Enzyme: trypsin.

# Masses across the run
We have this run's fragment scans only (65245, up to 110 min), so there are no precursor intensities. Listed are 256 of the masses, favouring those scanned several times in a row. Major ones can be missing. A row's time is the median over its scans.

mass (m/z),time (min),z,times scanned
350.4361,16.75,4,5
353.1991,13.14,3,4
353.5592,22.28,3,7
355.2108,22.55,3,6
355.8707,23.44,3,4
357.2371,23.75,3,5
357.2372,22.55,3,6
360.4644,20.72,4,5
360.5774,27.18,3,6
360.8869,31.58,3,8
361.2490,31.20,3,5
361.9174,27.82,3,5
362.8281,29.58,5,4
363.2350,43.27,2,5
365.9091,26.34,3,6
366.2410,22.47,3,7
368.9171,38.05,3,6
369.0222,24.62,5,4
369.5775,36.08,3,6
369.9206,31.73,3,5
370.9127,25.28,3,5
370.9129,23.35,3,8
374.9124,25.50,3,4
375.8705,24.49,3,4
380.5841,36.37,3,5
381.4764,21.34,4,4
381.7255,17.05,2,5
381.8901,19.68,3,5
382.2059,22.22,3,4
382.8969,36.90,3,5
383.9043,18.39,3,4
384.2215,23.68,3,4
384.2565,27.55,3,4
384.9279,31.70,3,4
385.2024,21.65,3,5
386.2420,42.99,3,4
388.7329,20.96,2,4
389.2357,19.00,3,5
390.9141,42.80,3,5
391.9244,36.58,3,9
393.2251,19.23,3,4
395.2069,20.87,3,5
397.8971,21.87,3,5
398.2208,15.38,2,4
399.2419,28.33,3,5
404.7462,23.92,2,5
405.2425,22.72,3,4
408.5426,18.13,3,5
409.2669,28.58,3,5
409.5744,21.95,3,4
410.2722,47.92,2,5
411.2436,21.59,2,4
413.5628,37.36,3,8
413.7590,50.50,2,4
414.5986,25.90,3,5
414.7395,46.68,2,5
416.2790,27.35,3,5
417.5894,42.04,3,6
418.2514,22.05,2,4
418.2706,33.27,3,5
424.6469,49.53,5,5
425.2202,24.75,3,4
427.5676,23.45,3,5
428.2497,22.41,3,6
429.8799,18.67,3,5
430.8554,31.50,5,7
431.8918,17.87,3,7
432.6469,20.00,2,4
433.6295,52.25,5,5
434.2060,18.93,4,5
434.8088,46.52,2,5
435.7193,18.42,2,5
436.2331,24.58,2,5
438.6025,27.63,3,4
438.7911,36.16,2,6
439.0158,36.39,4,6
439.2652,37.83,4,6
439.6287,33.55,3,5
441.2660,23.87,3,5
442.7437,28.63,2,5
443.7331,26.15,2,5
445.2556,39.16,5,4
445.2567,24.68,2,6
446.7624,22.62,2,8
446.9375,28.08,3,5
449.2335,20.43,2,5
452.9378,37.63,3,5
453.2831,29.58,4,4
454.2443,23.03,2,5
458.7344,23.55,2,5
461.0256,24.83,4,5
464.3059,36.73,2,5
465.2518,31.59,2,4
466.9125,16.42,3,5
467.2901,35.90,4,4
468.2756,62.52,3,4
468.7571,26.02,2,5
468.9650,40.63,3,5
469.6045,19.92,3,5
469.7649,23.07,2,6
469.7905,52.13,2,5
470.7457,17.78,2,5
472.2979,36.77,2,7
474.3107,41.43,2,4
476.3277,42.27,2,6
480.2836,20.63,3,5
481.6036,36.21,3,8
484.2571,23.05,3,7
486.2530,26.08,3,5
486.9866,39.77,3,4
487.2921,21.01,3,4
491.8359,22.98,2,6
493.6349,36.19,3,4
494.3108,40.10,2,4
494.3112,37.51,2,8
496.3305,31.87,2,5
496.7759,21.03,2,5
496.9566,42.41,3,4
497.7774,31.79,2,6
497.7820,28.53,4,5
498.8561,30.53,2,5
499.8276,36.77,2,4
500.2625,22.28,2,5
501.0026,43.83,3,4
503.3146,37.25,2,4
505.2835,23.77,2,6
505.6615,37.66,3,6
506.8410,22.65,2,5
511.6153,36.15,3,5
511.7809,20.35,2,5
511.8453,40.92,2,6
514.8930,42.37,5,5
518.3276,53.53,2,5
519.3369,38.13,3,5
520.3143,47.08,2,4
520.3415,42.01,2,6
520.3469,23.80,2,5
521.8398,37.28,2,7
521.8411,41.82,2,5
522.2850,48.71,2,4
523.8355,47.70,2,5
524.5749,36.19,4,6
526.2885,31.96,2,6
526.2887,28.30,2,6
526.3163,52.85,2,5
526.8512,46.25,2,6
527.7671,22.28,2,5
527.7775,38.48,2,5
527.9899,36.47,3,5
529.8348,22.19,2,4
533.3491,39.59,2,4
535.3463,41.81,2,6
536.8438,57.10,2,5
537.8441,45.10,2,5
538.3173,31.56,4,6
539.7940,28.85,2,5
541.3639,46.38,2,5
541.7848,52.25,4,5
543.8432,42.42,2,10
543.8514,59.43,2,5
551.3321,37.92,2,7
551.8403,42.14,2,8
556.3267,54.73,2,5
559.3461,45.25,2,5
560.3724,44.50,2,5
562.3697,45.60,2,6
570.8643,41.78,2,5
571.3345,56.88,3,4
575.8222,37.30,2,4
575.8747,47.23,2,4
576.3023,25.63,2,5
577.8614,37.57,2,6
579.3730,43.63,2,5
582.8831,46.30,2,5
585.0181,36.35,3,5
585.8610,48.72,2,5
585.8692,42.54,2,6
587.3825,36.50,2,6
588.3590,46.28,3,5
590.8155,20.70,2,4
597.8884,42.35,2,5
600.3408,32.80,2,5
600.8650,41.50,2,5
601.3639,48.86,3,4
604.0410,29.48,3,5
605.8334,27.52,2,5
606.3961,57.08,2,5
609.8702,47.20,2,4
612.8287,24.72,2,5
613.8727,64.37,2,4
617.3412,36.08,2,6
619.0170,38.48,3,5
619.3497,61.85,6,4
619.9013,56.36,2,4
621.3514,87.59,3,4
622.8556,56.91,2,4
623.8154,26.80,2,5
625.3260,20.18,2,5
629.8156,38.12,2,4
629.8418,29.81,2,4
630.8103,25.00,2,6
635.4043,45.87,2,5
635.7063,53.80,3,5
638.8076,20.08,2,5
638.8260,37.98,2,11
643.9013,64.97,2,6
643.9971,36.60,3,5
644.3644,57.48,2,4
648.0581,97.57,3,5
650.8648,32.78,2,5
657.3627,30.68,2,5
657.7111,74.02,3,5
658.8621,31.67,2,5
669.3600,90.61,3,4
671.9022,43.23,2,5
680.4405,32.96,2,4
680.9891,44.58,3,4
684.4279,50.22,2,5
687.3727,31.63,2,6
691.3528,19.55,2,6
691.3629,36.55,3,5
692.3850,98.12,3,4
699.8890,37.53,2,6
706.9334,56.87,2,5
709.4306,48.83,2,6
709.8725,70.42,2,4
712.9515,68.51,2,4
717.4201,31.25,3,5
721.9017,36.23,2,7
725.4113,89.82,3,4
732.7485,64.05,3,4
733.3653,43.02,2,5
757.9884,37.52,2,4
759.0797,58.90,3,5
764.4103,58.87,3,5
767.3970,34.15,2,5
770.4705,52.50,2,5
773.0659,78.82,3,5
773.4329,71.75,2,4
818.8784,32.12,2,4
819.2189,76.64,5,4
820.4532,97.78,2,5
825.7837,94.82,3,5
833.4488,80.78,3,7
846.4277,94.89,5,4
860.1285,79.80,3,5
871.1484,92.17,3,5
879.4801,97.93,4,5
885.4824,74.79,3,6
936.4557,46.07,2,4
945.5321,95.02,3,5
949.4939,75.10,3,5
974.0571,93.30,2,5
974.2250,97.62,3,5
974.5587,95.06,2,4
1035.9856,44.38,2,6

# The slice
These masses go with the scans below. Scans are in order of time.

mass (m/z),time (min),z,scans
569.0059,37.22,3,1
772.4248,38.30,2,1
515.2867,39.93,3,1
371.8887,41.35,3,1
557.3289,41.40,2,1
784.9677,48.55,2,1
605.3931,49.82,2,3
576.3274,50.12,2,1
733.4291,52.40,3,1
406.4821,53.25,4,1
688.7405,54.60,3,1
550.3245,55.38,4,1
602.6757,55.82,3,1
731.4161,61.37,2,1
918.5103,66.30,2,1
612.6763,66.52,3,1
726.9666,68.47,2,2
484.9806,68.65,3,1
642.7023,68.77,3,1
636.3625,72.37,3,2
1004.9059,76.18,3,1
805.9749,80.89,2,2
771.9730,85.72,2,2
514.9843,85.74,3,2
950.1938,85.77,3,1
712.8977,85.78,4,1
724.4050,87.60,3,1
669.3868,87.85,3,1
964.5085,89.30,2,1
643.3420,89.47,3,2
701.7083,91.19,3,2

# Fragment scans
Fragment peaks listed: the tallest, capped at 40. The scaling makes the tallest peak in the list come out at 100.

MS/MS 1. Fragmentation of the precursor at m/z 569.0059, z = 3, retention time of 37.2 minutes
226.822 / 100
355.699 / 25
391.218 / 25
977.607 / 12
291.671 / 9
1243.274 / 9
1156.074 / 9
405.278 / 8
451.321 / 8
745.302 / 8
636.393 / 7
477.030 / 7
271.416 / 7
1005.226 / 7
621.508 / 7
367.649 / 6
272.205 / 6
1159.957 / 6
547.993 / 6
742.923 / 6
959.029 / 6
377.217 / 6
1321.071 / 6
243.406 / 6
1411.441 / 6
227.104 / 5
Ranking: unknown

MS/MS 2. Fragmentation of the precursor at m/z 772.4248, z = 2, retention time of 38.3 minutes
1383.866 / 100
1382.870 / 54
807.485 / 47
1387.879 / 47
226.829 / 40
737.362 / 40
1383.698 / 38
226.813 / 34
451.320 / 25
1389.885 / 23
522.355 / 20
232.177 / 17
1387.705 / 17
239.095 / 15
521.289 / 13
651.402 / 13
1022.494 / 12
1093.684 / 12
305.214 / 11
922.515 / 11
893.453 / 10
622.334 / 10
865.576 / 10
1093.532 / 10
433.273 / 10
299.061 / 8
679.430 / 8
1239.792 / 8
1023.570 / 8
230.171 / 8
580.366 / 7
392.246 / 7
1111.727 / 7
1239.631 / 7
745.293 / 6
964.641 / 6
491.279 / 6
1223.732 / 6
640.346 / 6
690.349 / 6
Ranking:
#1 (+304.21)-SETDGVEAK(+304.21) - almost certain
Identified fragments:
305.214,cleaved tag
392.246,b1+
451.320,y1+
521.289,b2+
522.355,y2+
622.334,b3+
651.402,y3+
737.362,b4+
807.485,y5+
893.453,b6+
922.515,y6+
1022.494,b7+
1023.570,y7+
1093.532,b8+

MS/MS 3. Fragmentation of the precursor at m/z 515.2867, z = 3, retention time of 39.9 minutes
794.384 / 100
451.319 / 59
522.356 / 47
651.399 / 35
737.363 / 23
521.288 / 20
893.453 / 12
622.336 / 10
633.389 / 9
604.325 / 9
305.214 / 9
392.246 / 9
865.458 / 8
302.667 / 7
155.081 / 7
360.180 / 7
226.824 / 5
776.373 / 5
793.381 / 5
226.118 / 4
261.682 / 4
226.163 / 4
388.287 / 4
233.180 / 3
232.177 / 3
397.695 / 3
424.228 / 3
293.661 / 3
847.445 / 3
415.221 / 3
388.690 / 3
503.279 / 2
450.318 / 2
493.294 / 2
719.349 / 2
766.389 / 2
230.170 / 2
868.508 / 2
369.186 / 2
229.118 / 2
The same neutral mass as scan 2, at another charge, but 2 min later. Recurring here: that scan's b1+, b2+, b3+, b4+, b6+, y1+, y2+ and y3+.
Ranking:
#1 (+304.21)-SETDGVEAK(+304.21) - almost certain
Identified fragments:
226.163,y1++
229.118,VE internal
261.682,y2++
305.214,cleaved tag
392.246,b1+
451.319,y1+
493.294,a2+
503.279,b2-H2O+
521.288,b2+
522.356,y2+
604.325,b3-H2O+
622.336,b3+
633.389,y3-H2O+
651.399,y3+
719.349,b4-H2O+
737.363,b4+
766.389,a5+
776.373,b5-H2O+
794.384,b5+
865.458,a6+
893.453,b6+

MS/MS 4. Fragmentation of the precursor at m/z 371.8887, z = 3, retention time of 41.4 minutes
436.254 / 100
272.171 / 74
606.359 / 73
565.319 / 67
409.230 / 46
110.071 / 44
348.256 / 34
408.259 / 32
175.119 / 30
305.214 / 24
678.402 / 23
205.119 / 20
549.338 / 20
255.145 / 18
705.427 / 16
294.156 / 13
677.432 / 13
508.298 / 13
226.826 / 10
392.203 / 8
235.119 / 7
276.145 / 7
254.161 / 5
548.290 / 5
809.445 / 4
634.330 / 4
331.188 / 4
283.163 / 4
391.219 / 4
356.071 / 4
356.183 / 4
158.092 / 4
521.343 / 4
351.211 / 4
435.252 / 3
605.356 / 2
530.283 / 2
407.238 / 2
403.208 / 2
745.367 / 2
Ranking:
#1 (+304.21)-MIGVHPR - almost certain
Identified fragments:
110.071,imm(H)
158.092,y1-NH3+
175.119,y1+
205.119,y3++
235.119,HP internal
254.161,y2-H2O+
255.145,y2-NH3+
272.171,y2+
283.163,y5++
294.156,GVH internal
305.214,cleaved tag
331.188,y6-NH3++
391.219,y3-H2O+
392.203,y3-NH3+
407.238,IGVH internal
408.259,a1+
409.230,y3+
436.254,b1+
508.298,y4+
521.343,a2+
548.290,y5-NH3+
549.338,b2+
565.319,y5+
606.359,b3+
677.432,a4+
678.402,y6+
705.427,b4+

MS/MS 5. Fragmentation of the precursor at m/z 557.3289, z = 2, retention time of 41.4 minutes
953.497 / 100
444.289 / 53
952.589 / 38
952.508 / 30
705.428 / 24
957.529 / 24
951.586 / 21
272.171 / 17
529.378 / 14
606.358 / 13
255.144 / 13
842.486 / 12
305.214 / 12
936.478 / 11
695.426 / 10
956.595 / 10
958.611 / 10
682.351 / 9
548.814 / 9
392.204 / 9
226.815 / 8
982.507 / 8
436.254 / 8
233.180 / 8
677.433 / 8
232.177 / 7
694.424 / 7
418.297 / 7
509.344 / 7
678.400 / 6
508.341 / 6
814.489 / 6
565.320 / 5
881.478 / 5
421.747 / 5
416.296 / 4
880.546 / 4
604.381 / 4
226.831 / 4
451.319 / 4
Same neutral mass as scan 4, at another charge and at about the same time. Shared peaks include scan 4's b1+, b3+, b4+, y2+, y5+ and y6+.
Ranking:
#1 (+304.21)-MIGVHPR - almost certain
Identified fragments:
255.144,y2-NH3+
272.171,y2+
305.214,cleaved tag
392.204,y3-NH3+
421.747,b5++
436.254,b1+
548.814,parent-NH3++
565.320,y5+
606.358,b3+
677.433,a4+
678.400,y6+
705.428,b4+
814.489,a5+
842.486,b5+

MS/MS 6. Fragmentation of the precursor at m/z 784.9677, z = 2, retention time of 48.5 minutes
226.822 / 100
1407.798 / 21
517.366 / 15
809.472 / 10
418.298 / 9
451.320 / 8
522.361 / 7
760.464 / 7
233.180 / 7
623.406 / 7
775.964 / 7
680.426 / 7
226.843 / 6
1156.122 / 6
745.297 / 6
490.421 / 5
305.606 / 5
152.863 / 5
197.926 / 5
Ranking:
#1 (+304.21)-LVYEHTAK(+304.21) - almost certain
Identified fragments:
418.298,b1+
451.320,y1+
517.366,b2+
522.361,y2+
623.406,y3+
680.426,b3+
760.464,y4+
775.964,parent-H2O++
809.472,b4+

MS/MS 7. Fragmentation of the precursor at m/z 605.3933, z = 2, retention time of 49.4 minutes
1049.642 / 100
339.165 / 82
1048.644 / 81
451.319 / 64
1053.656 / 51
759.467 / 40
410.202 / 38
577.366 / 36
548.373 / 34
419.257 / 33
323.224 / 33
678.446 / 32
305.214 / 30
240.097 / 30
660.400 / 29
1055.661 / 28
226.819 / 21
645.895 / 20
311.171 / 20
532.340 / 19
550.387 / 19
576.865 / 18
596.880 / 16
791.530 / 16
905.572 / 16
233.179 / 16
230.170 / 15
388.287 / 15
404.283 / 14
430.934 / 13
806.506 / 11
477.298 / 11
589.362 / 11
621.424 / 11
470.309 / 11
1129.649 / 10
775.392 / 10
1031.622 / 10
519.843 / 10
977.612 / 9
Ranking:
#1 (+304.21)-GGLGAVK(+304.21) - highly likely
Identified fragments:
305.214,cleaved tag
419.257,b2+
451.319,y1+
532.340,b3+
550.387,y2+
589.362,b4+
596.880,parent-NH3++
621.424,y3+
660.400,b5+
678.446,y4+
759.467,b6+
791.530,y5+

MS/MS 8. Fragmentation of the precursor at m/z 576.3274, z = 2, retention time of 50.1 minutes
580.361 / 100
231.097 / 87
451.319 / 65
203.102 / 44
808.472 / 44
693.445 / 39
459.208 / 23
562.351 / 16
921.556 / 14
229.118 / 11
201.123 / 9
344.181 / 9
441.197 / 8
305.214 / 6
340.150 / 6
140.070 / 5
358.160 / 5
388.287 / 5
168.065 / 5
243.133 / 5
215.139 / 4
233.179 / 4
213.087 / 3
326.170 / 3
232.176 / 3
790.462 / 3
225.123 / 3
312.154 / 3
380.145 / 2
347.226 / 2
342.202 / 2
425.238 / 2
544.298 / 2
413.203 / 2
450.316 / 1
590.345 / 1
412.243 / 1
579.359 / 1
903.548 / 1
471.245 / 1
Ranking:
#1 TELDIEK(+304.21) - almost certain
Identified fragments:
201.123,LD-CO internal
203.102,a2+
213.087,b2-H2O+
215.139,EL-CO internal
225.123,EL-H2O internal
229.118,LD internal
231.097,b2+
243.133,EL internal
305.214,cleaved tag
326.170,b3-H2O+
340.150,ELD-H2O internal
342.202,LDI internal
344.181,b3+
358.160,ELD internal
441.197,b4-H2O+
451.319,y1+
459.208,b4+
471.245,ELDI internal
562.351,y2-H2O+
580.361,y2+
693.445,y3+
790.462,y4-H2O+
808.472,y4+
903.548,y5-H2O+
921.556,y5+

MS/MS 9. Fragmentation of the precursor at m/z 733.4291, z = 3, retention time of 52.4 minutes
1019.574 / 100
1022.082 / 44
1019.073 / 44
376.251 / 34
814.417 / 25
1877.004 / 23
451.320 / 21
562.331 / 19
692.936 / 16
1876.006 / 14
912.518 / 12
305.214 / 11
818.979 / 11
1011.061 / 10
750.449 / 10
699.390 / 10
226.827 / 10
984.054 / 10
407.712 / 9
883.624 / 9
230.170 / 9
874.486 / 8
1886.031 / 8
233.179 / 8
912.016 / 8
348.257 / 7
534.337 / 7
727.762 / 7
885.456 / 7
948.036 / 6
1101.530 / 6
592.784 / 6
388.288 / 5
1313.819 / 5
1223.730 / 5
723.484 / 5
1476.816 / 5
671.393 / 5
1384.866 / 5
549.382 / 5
Ranking:
#1 (+304.21)-AWHDASETIK(+304.21)K(+304.21) - almost certain
Identified fragments:
305.214,cleaved tag
348.257,a1+
376.251,b1+
407.712,b4++
451.320,y1+
534.337,a2+
549.382,y4++
562.331,b2+
592.784,b8-H2O++
671.393,a3+
692.936,y7++
699.390,b3+
750.449,y8++
814.417,b4+
818.979,y9++
874.486,b10++
883.624,y2+
885.456,b5+
912.016,y10++
912.518,y10++ isotope
1101.530,b7+
1313.819,y6+
1384.866,y7+

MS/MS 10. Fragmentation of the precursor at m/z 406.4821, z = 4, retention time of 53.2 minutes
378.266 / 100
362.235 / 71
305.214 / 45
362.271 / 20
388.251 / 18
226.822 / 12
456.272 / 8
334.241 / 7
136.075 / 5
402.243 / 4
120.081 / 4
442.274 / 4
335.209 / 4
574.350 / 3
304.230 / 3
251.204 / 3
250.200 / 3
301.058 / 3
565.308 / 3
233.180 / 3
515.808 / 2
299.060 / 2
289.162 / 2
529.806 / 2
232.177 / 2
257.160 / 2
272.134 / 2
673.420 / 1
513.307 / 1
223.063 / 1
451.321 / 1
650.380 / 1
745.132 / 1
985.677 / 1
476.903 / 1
Ranking:
#1 (+304.21)-RAHLEFYLNR - highly likely
Identified fragments:
120.081,imm(F)
136.075,imm(Y)
272.134,y2-NH3+
289.162,y2+
305.214,cleaved tag
335.209,b3++
402.243,y3+
456.272,b5++
529.806,b6++
565.308,y4+

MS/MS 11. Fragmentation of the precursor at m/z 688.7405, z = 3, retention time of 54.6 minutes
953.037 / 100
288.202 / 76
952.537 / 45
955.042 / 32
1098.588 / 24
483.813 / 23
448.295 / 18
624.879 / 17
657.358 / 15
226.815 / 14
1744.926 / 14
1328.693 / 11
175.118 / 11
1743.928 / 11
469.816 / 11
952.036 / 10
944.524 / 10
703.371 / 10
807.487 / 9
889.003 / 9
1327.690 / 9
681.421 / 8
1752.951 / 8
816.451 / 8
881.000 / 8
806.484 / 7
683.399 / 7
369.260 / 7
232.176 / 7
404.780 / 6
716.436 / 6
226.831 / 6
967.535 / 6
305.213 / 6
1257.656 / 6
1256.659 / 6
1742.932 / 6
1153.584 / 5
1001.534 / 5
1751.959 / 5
Ranking:
#1 (+304.21)-K(+304.21)ASAPGQISVNDLR - almost certain
Identified fragments:
175.118,y1+
288.202,y2+
305.213,cleaved tag
369.260,b1++
404.780,b2++
448.295,b3++
483.813,b4++
624.879,b7++
681.421,b8++
703.371,y6+
816.451,y7+
889.003,b12++
1001.534,y9+
1098.588,y10+
1256.659,y12+
1257.656,y12+ isotope
1327.690,y13+
1328.693,y13+ isotope

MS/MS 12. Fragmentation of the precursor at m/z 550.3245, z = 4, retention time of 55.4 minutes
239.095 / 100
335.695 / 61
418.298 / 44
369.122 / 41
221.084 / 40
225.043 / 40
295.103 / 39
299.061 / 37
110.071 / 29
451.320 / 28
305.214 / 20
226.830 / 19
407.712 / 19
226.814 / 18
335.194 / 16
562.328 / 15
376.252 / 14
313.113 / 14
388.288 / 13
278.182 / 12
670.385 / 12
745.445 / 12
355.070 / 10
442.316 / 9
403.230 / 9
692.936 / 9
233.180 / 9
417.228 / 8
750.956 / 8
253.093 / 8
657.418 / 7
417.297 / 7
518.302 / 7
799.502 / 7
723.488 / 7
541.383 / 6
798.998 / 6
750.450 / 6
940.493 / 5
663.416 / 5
Same neutral mass as scan 9, at another charge, but 3 min later. Recurring here: that scan's b1+, b2+, b4++, y1+, y7++ and y8++.
Ranking:
#1 (+304.21)-AWHDASETIK(+304.21)K(+304.21) - almost certain
Identified fragments:
110.071,imm(H)
305.214,cleaved tag
376.252,b1+
407.712,b4++
442.316,y2++
451.320,y1+
562.328,b2+
657.418,y6++
692.936,y7++
750.450,y8++
750.956,y8++ isotope

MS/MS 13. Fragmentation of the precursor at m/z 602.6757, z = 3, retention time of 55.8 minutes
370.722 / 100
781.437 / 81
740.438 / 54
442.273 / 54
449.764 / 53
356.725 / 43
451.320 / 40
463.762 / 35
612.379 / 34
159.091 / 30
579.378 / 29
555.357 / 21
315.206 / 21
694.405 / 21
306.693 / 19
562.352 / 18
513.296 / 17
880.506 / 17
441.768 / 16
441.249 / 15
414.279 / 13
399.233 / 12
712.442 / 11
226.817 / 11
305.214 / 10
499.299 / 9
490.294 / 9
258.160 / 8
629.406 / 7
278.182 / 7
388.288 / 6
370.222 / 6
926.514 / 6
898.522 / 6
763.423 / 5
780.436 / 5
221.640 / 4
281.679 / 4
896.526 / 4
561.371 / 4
Ranking:
#1 (+304.21)-HLGQWVSDQK(+304.21) - almost certain
Identified fragments:
159.091,imm(W)
221.640,b1++
278.182,b2++
281.679,y2-NH3++
305.214,cleaved tag
306.693,b3++
370.722,b4++
414.279,a1+
442.273,b1+
451.320,y1+
463.762,b5++
513.296,b6++
555.357,b2+
561.371,y2-H2O+
562.352,y2-NH3+
579.378,y2+
612.379,b3+
694.405,y3+
712.442,a4+
740.438,b4+
763.423,y4-H2O+
781.437,y4+
880.506,y5+
898.522,a5+
926.514,b5+

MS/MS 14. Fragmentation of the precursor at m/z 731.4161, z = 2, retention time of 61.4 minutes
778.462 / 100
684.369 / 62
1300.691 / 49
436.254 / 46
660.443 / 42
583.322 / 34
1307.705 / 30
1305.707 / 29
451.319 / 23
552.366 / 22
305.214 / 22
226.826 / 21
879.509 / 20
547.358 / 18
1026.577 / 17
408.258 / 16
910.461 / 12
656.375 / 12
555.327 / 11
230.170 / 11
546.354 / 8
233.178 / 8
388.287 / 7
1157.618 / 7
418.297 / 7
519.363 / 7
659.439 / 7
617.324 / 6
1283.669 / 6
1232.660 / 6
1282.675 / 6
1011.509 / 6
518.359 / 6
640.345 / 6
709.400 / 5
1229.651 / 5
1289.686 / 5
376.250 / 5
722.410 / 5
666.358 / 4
Ranking:
#1 (+304.21)-MFTPETK(+304.21) - almost certain
Identified fragments:
305.214,cleaved tag
408.258,a1+
436.254,b1+
451.319,y1+
552.366,y2+
555.327,a2+
583.322,b2+
656.375,a3+
666.358,b3-H2O+
684.369,b3+
722.410,parent-H2O++
778.462,y4+
879.509,y5+
910.461,b5+
1011.509,b6+
1026.577,y6+

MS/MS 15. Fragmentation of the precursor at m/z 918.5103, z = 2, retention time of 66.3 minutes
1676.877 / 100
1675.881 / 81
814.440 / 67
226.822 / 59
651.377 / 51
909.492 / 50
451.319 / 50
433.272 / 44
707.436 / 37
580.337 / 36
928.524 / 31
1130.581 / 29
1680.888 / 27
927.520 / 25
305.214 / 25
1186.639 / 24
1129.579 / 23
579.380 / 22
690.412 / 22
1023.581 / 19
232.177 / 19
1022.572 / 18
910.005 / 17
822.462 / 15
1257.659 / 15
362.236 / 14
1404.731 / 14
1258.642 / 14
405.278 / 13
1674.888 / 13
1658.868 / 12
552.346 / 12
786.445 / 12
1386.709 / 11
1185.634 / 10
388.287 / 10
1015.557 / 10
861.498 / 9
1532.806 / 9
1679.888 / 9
Ranking:
#1 (+304.21)-GAFAYISDQQK(+304.21) - almost certain
Identified fragments:
305.214,cleaved tag
362.236,b1+
405.278,a2+
433.272,b2+
451.319,y1+
552.346,a3+
579.380,y2+
580.337,b3+
651.377,b4+
690.412,y3-NH3+
707.436,y3+
786.445,a5+
814.440,b5+
822.462,y4+
909.492,y5+
910.005,parent-NH3++
927.520,b6+
1022.572,y6+
1023.581,y6+ isotope
1129.579,b8+
1130.581,b8+ isotope
1185.634,y7+
1257.659,b9+
1386.709,y9-NH3+

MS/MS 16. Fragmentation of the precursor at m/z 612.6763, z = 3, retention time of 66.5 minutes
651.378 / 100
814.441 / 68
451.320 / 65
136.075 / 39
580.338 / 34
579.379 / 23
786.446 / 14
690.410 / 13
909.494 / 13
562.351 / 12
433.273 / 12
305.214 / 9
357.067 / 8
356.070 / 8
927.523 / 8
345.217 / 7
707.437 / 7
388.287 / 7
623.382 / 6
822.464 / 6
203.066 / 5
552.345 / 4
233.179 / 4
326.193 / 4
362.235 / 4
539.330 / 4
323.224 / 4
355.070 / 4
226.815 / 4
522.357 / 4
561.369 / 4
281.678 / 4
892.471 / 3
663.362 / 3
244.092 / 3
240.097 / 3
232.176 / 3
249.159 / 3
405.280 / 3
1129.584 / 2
The same neutral mass as scan 15, in a different charge state and at about the same time. Shared peaks include that scan's b5+, b6+, b8+, y1+, y2+, y3+, y4+ and y5+.
Ranking:
#1 (+304.21)-GAFAYISDQQK(+304.21) - almost certain
Identified fragments:
136.075,imm(Y)
203.066,SD internal
244.092,DQ internal
281.678,y2-NH3++
305.214,cleaved tag
362.235,b1+
405.280,a2+
433.273,b2+
451.320,y1+
552.345,a3+
561.369,y2-H2O+
562.351,y2-NH3+
579.379,y2+
580.338,b3+
623.382,a4+
651.378,b4+
690.410,y3-NH3+
707.437,y3+
786.446,a5+
814.441,b5+
822.464,y4+
892.471,y5-NH3+
909.494,y5+
927.523,b6+
1129.584,b8+

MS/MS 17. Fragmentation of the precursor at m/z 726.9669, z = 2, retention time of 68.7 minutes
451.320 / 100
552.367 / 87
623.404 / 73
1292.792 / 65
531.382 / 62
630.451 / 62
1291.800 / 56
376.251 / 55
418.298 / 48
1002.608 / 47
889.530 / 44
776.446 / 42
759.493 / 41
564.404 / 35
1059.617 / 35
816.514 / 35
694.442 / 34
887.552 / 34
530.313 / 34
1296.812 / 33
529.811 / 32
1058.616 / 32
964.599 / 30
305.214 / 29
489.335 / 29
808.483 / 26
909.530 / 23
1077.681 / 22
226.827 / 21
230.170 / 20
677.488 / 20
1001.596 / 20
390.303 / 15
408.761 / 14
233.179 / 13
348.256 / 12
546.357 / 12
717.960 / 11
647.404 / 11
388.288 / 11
Ranking:
#1 (+304.21)-AIGTEILK(+304.21) - almost certain
Identified fragments:
305.214,cleaved tag
348.256,a1+
376.251,b1+
451.320,y1+
489.335,b2+
546.357,b3+
564.404,y2+
647.404,b4+
677.488,y3+
717.960,parent-H2O++
776.446,b5+
889.530,b6+
964.599,y6+
1002.608,b7+
1077.681,y7+
Probably mixed in: (+304.21)-IIVEGANGPITNAATK(+304.21) [z=3] - b2+ 531.382, y2+ 552.367, y3+ 623.404, b3+ 630.451, y4+ 694.442, b4+ 759.493, y5+ 808.483, b5+ 816.514, b6+ 887.552, y6+ 909.530, b7+ 1001.596, b8+ 1058.616

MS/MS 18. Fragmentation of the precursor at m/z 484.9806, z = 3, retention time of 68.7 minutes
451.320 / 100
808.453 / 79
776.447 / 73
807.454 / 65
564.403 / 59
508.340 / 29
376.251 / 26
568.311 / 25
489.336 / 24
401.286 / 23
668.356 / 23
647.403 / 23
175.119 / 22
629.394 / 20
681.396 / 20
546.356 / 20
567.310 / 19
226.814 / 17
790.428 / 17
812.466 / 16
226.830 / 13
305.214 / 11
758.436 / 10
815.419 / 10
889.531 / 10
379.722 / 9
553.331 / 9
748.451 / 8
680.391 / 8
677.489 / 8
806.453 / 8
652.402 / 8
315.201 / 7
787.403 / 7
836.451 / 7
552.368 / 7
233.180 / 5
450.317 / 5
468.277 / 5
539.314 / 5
The same neutral mass as scan 17, at another charge and at about the same time. Shared peaks include that scan's b2+, b3+, b4+, b5+, b6+, y1+, y2+ and y3+.
Ranking:
#1 (+304.21)-AIGTEILK(+304.21) - almost certain
Identified fragments:
305.214,cleaved tag
376.251,b1+
451.320,y1+
489.336,b2+
546.356,b3+
564.403,y2+
629.394,b4-H2O+
647.403,b4+
677.489,y3+
748.451,a5+
758.436,b5-H2O+
776.447,b5+
889.531,b6+

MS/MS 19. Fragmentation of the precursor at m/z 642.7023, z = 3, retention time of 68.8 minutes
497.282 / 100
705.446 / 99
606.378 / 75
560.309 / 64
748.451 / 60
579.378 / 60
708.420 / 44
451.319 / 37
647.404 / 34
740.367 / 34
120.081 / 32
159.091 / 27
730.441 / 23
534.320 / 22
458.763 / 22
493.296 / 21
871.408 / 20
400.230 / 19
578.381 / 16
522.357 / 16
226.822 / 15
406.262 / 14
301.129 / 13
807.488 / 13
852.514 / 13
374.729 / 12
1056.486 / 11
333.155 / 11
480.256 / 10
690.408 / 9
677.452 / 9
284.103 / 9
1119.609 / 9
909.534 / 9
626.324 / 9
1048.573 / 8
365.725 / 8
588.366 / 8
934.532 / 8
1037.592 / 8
Ranking:
#1 (+304.21)-TQLTWNAVEGAK(+304.21) - almost certain
Identified fragments:
159.091,imm(W)
406.262,b1+
451.319,y1+
522.357,y2+
534.320,b2+
579.378,y3+
647.404,b3+
690.408,y4-H2O+
708.420,y4+
730.441,b4-H2O+
748.451,b4+
807.488,y5+
934.532,b5+
1048.573,b6+
1119.609,b7+

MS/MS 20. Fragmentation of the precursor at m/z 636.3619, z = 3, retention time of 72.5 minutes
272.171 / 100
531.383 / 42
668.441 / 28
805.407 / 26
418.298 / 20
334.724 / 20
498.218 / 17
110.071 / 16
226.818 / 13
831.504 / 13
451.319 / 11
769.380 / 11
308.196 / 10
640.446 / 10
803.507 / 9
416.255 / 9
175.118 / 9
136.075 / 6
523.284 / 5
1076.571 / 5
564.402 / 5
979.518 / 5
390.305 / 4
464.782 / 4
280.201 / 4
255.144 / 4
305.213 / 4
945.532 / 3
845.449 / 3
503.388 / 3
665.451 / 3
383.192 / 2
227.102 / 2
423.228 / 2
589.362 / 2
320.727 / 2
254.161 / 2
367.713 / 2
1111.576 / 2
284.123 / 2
Ranking:
#1 (+304.21)-LLHYPPIPEGVDPR - almost certain
Identified fragments:
110.071,imm(H)
136.075,imm(Y)
175.118,y1+
227.102,PE internal
254.161,y2-H2O+
255.144,y2-NH3+
272.171,y2+
284.123,PEG internal
305.213,cleaved tag
308.196,PPI internal
334.724,b3++
383.192,PEGV internal
390.305,a1+
416.255,b4++
418.298,b1+
464.782,b5++
498.218,PEGVD internal
503.388,a2+
531.383,b2+
640.446,a3+
668.441,b3+
769.380,y7+
803.507,a4+
831.504,b4+
979.518,y9+
1076.571,y10+

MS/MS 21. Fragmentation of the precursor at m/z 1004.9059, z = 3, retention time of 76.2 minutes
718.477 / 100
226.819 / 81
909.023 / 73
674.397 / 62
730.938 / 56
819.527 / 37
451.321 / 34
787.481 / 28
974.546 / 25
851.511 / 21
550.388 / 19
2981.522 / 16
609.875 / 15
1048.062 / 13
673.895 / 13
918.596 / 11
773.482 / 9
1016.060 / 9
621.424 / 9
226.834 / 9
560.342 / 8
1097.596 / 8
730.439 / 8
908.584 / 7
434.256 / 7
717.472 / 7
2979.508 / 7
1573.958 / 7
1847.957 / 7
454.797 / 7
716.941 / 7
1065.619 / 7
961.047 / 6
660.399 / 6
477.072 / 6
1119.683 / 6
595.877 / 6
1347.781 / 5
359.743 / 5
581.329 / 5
Ranking:
#1 (+304.21)-GNK(+304.21)PNVELIQDMM(+15.99)VTPAVK(+304.21) - almost certain
Identified fragments:
359.743,y4++
451.321,y1+
454.797,b3++
550.388,y2+
560.342,b5++
609.875,b6++
621.424,y3+
674.397,b7++
718.477,y4+
730.938,b8++
787.481,b9++
819.527,y5+
851.511,b10++
908.584,b3+
909.023,b11++
918.596,y6+
974.546,b12++
1048.062,b13++
1065.619,y7+
1097.596,b14++
1119.683,b5+
1347.781,b7+
1573.958,b9+

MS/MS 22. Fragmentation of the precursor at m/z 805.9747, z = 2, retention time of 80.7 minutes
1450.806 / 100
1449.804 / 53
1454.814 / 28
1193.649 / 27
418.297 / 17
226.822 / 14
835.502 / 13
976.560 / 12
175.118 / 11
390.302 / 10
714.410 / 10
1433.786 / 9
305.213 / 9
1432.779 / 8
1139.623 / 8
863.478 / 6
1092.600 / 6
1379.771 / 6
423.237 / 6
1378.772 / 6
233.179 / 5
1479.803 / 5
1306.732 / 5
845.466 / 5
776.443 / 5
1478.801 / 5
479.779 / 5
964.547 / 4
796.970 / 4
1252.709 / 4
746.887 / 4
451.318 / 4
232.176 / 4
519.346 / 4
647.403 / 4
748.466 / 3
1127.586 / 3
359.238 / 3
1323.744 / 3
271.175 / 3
Ranking:
#1 (+304.21)-ITQESLYLALR - almost certain
Identified fragments:
175.118,y1+
271.175,y2-NH3+
305.213,cleaved tag
359.238,y3+
390.302,a1+
418.297,b1+
519.346,b2+
647.403,b3+
748.466,y6+
776.443,b4+
796.970,parent-H2O++
835.502,y7+
845.466,b5-H2O+
863.478,b5+
964.547,y8+
976.560,b6+
1092.600,y9+
1139.623,b7+
1193.649,y10+
1252.709,b8+
1323.744,b9+

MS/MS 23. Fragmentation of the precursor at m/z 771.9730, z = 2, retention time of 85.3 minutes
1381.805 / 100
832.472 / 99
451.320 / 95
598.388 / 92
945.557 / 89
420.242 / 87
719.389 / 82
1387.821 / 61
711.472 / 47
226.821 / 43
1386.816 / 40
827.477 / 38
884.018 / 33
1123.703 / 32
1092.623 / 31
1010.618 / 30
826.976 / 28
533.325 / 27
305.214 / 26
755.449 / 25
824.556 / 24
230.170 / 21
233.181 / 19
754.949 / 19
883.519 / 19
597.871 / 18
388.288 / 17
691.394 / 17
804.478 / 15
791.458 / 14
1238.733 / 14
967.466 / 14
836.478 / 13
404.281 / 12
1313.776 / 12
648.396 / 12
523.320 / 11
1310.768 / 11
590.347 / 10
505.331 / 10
Ranking:
#1 (+304.21)-DIGELIFK(+304.21) - highly likely
#2 (+304.21)-DLGELIFK(+304.21) - less likely
Leucine and isoleucine cannot be told apart here.
Identified fragments for the leading candidate:
305.214,cleaved tag
420.242,b1+
451.320,y1+
505.331,a2+
533.325,b2+
590.347,b3+
598.388,y2+
691.394,a4+
711.472,y3+
719.389,b4+
804.478,a5+
824.556,y4+
832.472,b5+
945.557,b6+
1010.618,y6+
1092.623,b7+
1123.703,y7+

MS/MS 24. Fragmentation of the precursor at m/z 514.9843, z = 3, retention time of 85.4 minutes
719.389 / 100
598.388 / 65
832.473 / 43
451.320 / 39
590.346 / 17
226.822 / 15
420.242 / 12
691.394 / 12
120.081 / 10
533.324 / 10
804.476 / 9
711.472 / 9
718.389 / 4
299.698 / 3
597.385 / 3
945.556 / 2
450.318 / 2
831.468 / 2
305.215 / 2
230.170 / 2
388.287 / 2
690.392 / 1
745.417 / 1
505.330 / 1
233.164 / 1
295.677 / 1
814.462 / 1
Same neutral mass as scan 23, in a different charge state and at about the same time. Shared peaks include scan 23's b2+, b3+, b4+, b5+, b6+, y1+, y2+ and y3+.
Ranking:
#1 (+304.21)-DIGELIFK(+304.21) - highly likely
#2 (+304.21)-DLGELIFK(+304.21) - less likely
Leucine and isoleucine cannot be told apart here.
Identified fragments for the leading candidate:
120.081,imm(F)
299.698,y2++
305.215,cleaved tag
420.242,b1+
451.320,y1+
505.330,a2+
533.324,b2+
590.346,b3+
598.388,y2+
691.394,a4+
711.472,y3+
719.389,b4+
804.476,a5+
814.462,b5-H2O+
832.473,b5+
945.556,b6+

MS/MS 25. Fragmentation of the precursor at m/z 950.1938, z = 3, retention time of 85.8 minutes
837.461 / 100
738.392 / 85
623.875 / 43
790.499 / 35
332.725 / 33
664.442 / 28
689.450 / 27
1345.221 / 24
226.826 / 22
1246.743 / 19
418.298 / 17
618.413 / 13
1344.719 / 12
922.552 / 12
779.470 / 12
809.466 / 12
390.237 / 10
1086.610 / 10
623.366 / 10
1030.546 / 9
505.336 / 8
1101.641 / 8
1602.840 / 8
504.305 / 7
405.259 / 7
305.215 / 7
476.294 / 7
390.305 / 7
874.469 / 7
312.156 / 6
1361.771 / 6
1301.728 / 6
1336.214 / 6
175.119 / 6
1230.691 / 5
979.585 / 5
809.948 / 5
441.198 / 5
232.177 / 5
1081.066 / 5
Ranking:
#1 (+304.21)-LSLATPVDEAWDGPLSLN(+0.98)GK(+304.21)R - almost certain
Identified fragments:
175.119,y1+
305.215,cleaved tag
312.156,PVD internal
332.725,y3++
390.237,y4++
390.305,a1+
418.298,b1+
441.198,PVDE internal
618.413,b3+
623.875,y9++
664.442,y3+
689.450,b4+
779.470,y4+
790.499,b5+
809.948,y12++
874.469,y13++
979.585,y6+
1101.641,b8+
1230.691,b9+
1246.743,y9+
1301.728,b10+
1361.771,y10+
1602.840,b12+

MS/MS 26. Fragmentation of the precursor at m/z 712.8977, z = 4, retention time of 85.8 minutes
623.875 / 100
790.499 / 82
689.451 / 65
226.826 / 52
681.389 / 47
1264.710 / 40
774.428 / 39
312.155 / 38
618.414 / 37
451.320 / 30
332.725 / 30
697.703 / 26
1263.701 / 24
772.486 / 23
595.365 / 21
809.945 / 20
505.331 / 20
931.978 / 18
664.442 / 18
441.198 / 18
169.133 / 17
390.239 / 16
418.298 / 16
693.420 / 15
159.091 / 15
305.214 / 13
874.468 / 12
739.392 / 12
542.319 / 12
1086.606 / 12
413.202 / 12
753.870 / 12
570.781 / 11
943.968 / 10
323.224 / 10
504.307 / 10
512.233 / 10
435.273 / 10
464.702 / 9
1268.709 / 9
The same neutral mass as scan 25, in a different charge state and at about the same time. Shared peaks include scan 25's b4+, b5+, y3+, y3++, y4++, y9++, y12++ and y13++.
Ranking:
#1 (+304.21)-LSLATPVDEAWDGPLSLN(+0.98)GK(+304.21)R - almost certain
Identified fragments:
159.091,imm(W)
305.214,cleaved tag
312.155,PVD internal
332.725,y3++
390.239,y4++
413.202,TPVD internal
418.298,b1+
441.198,PVDE internal
505.331,b2+
512.233,PVDEA internal
595.365,y8++
618.414,b3+
623.875,y9++
664.442,y3+
681.389,y10++
689.451,b4+
772.486,b5-H2O+
774.428,y11++
790.499,b5+
809.945,y12++
874.468,y13++
931.978,y14++

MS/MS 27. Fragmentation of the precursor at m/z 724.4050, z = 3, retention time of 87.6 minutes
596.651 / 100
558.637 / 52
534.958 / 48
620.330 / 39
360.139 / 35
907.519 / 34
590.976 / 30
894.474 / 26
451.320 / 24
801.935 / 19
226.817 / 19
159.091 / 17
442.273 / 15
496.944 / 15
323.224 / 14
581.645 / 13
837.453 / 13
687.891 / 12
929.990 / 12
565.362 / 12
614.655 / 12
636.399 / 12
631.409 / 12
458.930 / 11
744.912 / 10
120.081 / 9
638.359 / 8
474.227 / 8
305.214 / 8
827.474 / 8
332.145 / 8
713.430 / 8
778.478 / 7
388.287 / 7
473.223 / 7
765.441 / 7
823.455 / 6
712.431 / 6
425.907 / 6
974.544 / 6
Ranking:
#1 (+304.21)-LVNFEWEAIENAK(+304.21) - almost certain
Identified fragments:
120.081,imm(F)
159.091,imm(W)
305.214,cleaved tag
451.320,y1+
631.409,b3+
636.399,y3+
765.441,y4+
778.478,b4+
907.519,b5+

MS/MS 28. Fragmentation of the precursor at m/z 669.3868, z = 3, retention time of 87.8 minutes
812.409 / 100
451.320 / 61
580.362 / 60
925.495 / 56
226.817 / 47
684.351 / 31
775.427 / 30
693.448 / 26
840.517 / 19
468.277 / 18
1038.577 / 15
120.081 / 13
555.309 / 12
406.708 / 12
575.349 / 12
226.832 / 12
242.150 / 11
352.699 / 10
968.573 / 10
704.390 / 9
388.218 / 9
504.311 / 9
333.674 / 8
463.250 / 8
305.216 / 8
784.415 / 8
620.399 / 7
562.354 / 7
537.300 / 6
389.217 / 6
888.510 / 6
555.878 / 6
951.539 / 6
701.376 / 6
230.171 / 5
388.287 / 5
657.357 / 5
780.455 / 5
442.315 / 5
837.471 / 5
Ranking:
#1 (+304.21)-YSEQIIQFLEK(+304.21) - almost certain
Identified fragments:
120.081,imm(F)
242.150,QI internal
305.216,cleaved tag
389.217,IQF internal
451.320,y1+
468.277,b1+
537.300,b2-H2O+
555.309,b2+
562.354,y2-H2O+
580.362,y2+
684.351,b3+
693.448,y3+
784.415,a4+
812.409,b4+
840.517,y4+
925.495,b5+
951.539,y5-NH3+
968.573,y5+
1038.577,b6+

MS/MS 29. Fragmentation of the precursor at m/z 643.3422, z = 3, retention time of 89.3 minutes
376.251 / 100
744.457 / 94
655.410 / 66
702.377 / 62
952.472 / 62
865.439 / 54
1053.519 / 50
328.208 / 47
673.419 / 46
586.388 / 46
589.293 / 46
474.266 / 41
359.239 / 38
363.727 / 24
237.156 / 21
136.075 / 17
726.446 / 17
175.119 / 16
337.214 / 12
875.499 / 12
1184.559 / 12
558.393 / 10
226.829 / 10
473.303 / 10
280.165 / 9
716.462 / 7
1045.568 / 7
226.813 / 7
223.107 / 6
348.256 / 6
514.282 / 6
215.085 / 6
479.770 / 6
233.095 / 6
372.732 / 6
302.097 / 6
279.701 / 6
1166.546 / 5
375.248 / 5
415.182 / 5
Ranking:
#1 (+304.21)-APISAMTSYIDDALR - almost certain
Identified fragments:
136.075,imm(Y)
175.119,y1+
215.085,MT-H2O internal
233.095,MT internal
302.097,DDA internal
348.256,a1+
359.239,y3+
376.251,b1+
415.182,IDDA internal
473.303,b2+
474.266,y4+
558.393,a3+
586.388,b3+
589.293,y5+
655.410,b4-H2O+
673.419,b4+
702.377,y6+
716.462,a5+
726.446,b5-H2O+
744.457,b5+
865.439,y7+
875.499,b6+
952.472,y8+
1045.568,b8-H2O+
1053.519,y9+
1166.546,y10-H2O+
1184.559,y10+

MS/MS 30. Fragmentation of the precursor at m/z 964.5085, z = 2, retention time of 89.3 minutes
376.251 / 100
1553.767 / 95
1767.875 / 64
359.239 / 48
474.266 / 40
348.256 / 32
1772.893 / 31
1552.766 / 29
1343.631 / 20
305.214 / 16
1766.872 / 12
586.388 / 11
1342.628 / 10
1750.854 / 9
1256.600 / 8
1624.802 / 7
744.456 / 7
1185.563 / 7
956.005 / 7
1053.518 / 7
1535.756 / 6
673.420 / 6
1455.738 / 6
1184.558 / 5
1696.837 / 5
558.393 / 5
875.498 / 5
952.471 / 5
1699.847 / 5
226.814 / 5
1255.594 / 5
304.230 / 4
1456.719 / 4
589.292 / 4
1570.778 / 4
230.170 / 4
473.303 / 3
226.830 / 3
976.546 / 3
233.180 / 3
Same neutral mass as scan 29, at another charge and at about the same time. The peaks in common include scan 29's b5+, b6+, y3+, y4+, y5+, y8+, y9+ and y10+.
Ranking:
#1 (+304.21)-APISAMTSYIDDALR - almost certain
Identified fragments:
305.214,cleaved tag
348.256,a1+
359.239,y3+
376.251,b1+
473.303,b2+
474.266,y4+
558.393,a3+
586.388,b3+
589.292,y5+
673.420,b4+
744.456,b5+
875.498,b6+
952.471,y8+
976.546,b7+
1053.518,y9+
1184.558,y10+
1185.563,y10+ isotope
1255.594,y11+
1342.628,y12+
1552.766,y14+

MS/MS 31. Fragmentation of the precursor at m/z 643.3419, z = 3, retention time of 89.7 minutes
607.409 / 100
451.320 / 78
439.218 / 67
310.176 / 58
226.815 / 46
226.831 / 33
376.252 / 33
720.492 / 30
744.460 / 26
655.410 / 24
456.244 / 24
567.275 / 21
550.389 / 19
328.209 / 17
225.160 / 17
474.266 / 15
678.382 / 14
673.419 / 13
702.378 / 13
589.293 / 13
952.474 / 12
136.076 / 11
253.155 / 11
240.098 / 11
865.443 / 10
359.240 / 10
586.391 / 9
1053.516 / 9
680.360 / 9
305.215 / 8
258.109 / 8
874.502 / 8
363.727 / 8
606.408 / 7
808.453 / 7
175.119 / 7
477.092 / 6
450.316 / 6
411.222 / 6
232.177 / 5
Same precursor as scan 29 and at about the same time. The peaks in common include scan 29's y1+, y3+, y4+, y5+, y6+, y7+, y8+ and y9+.
Ranking:
#1 (+304.21)-APISAMTSYIDDALR - almost certain
Identified fragments:
136.076,imm(Y)
175.119,y1+
305.215,cleaved tag
359.240,y3+
376.252,b1+
474.266,y4+
586.391,b3+
589.293,y5+
655.410,b4-H2O+
673.419,b4+
702.378,y6+
744.460,b5+
865.443,y7+
952.474,y8+
1053.516,y9+

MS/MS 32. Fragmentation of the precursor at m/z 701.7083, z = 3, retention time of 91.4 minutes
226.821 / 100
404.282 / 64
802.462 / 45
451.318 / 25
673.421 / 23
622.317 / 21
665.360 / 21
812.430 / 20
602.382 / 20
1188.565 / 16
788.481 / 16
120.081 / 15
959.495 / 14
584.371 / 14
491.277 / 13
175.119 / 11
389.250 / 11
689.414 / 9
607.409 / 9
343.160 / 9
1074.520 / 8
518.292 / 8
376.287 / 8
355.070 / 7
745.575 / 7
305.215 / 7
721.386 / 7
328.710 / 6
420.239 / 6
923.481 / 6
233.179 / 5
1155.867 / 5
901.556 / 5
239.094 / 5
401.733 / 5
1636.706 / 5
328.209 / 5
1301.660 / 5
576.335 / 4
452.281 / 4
Ranking:
#1 (+304.21)-VPTAELNDFFFETIR - almost certain
Identified fragments:
120.081,imm(F)
175.119,y1+
305.215,cleaved tag
343.160,LND internal
376.287,a1+
389.250,y3+
404.282,b1+
518.292,y4+
584.371,b3-H2O+
602.382,b3+
665.360,y5+
673.421,b4+
802.462,b5+
812.430,y6+
959.495,y7+
1074.520,y8+
1188.565,y9+
1301.660,y10+

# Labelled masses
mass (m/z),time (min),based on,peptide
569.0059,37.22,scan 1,no label
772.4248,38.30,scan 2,(+304.21)-SETDGVEAK(+304.21)
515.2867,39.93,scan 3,(+304.21)-SETDGVEAK(+304.21)
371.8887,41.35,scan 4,(+304.21)-MIGVHPR
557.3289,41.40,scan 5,(+304.21)-MIGVHPR
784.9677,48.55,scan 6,(+304.21)-LVYEHTAK(+304.21)
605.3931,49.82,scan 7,(+304.21)-GGLGAVK(+304.21)
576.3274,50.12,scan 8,TELDIEK(+304.21)
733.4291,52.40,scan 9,(+304.21)-AWHDASETIK(+304.21)K(+304.21)
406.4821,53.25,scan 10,(+304.21)-RAHLEFYLNR
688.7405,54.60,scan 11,(+304.21)-K(+304.21)ASAPGQISVNDLR
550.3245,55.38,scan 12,(+304.21)-AWHDASETIK(+304.21)K(+304.21)
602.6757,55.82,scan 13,(+304.21)-HLGQWVSDQK(+304.21)
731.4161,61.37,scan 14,(+304.21)-MFTPETK(+304.21)
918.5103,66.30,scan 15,(+304.21)-GAFAYISDQQK(+304.21)
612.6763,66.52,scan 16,(+304.21)-GAFAYISDQQK(+304.21)
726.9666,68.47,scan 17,(+304.21)-AIGTEILK(+304.21)
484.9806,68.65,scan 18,(+304.21)-AIGTEILK(+304.21)
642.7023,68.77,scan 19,(+304.21)-TQLTWNAVEGAK(+304.21)
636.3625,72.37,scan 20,(+304.21)-LLHYPPIPEGVDPR
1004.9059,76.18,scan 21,(+304.21)-GNK(+304.21)PNVELIQDMM(+15.99)VTPAVK(+304.21)
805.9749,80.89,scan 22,(+304.21)-ITQESLYLALR
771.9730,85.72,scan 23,(+304.21)-DIGELIFK(+304.21)
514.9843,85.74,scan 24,(+304.21)-DIGELIFK(+304.21)
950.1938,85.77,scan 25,(+304.21)-LSLATPVDEAWDGPLSLN(+0.98)GK(+304.21)R
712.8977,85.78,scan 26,(+304.21)-LSLATPVDEAWDGPLSLN(+0.98)GK(+304.21)R
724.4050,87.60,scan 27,(+304.21)-LVNFEWEAIENAK(+304.21)
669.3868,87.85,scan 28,(+304.21)-YSEQIIQFLEK(+304.21)
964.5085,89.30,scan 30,(+304.21)-APISAMTSYIDDALR
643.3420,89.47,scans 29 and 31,(+304.21)-APISAMTSYIDDALR
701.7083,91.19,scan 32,(+304.21)-VPTAELNDFFFETIR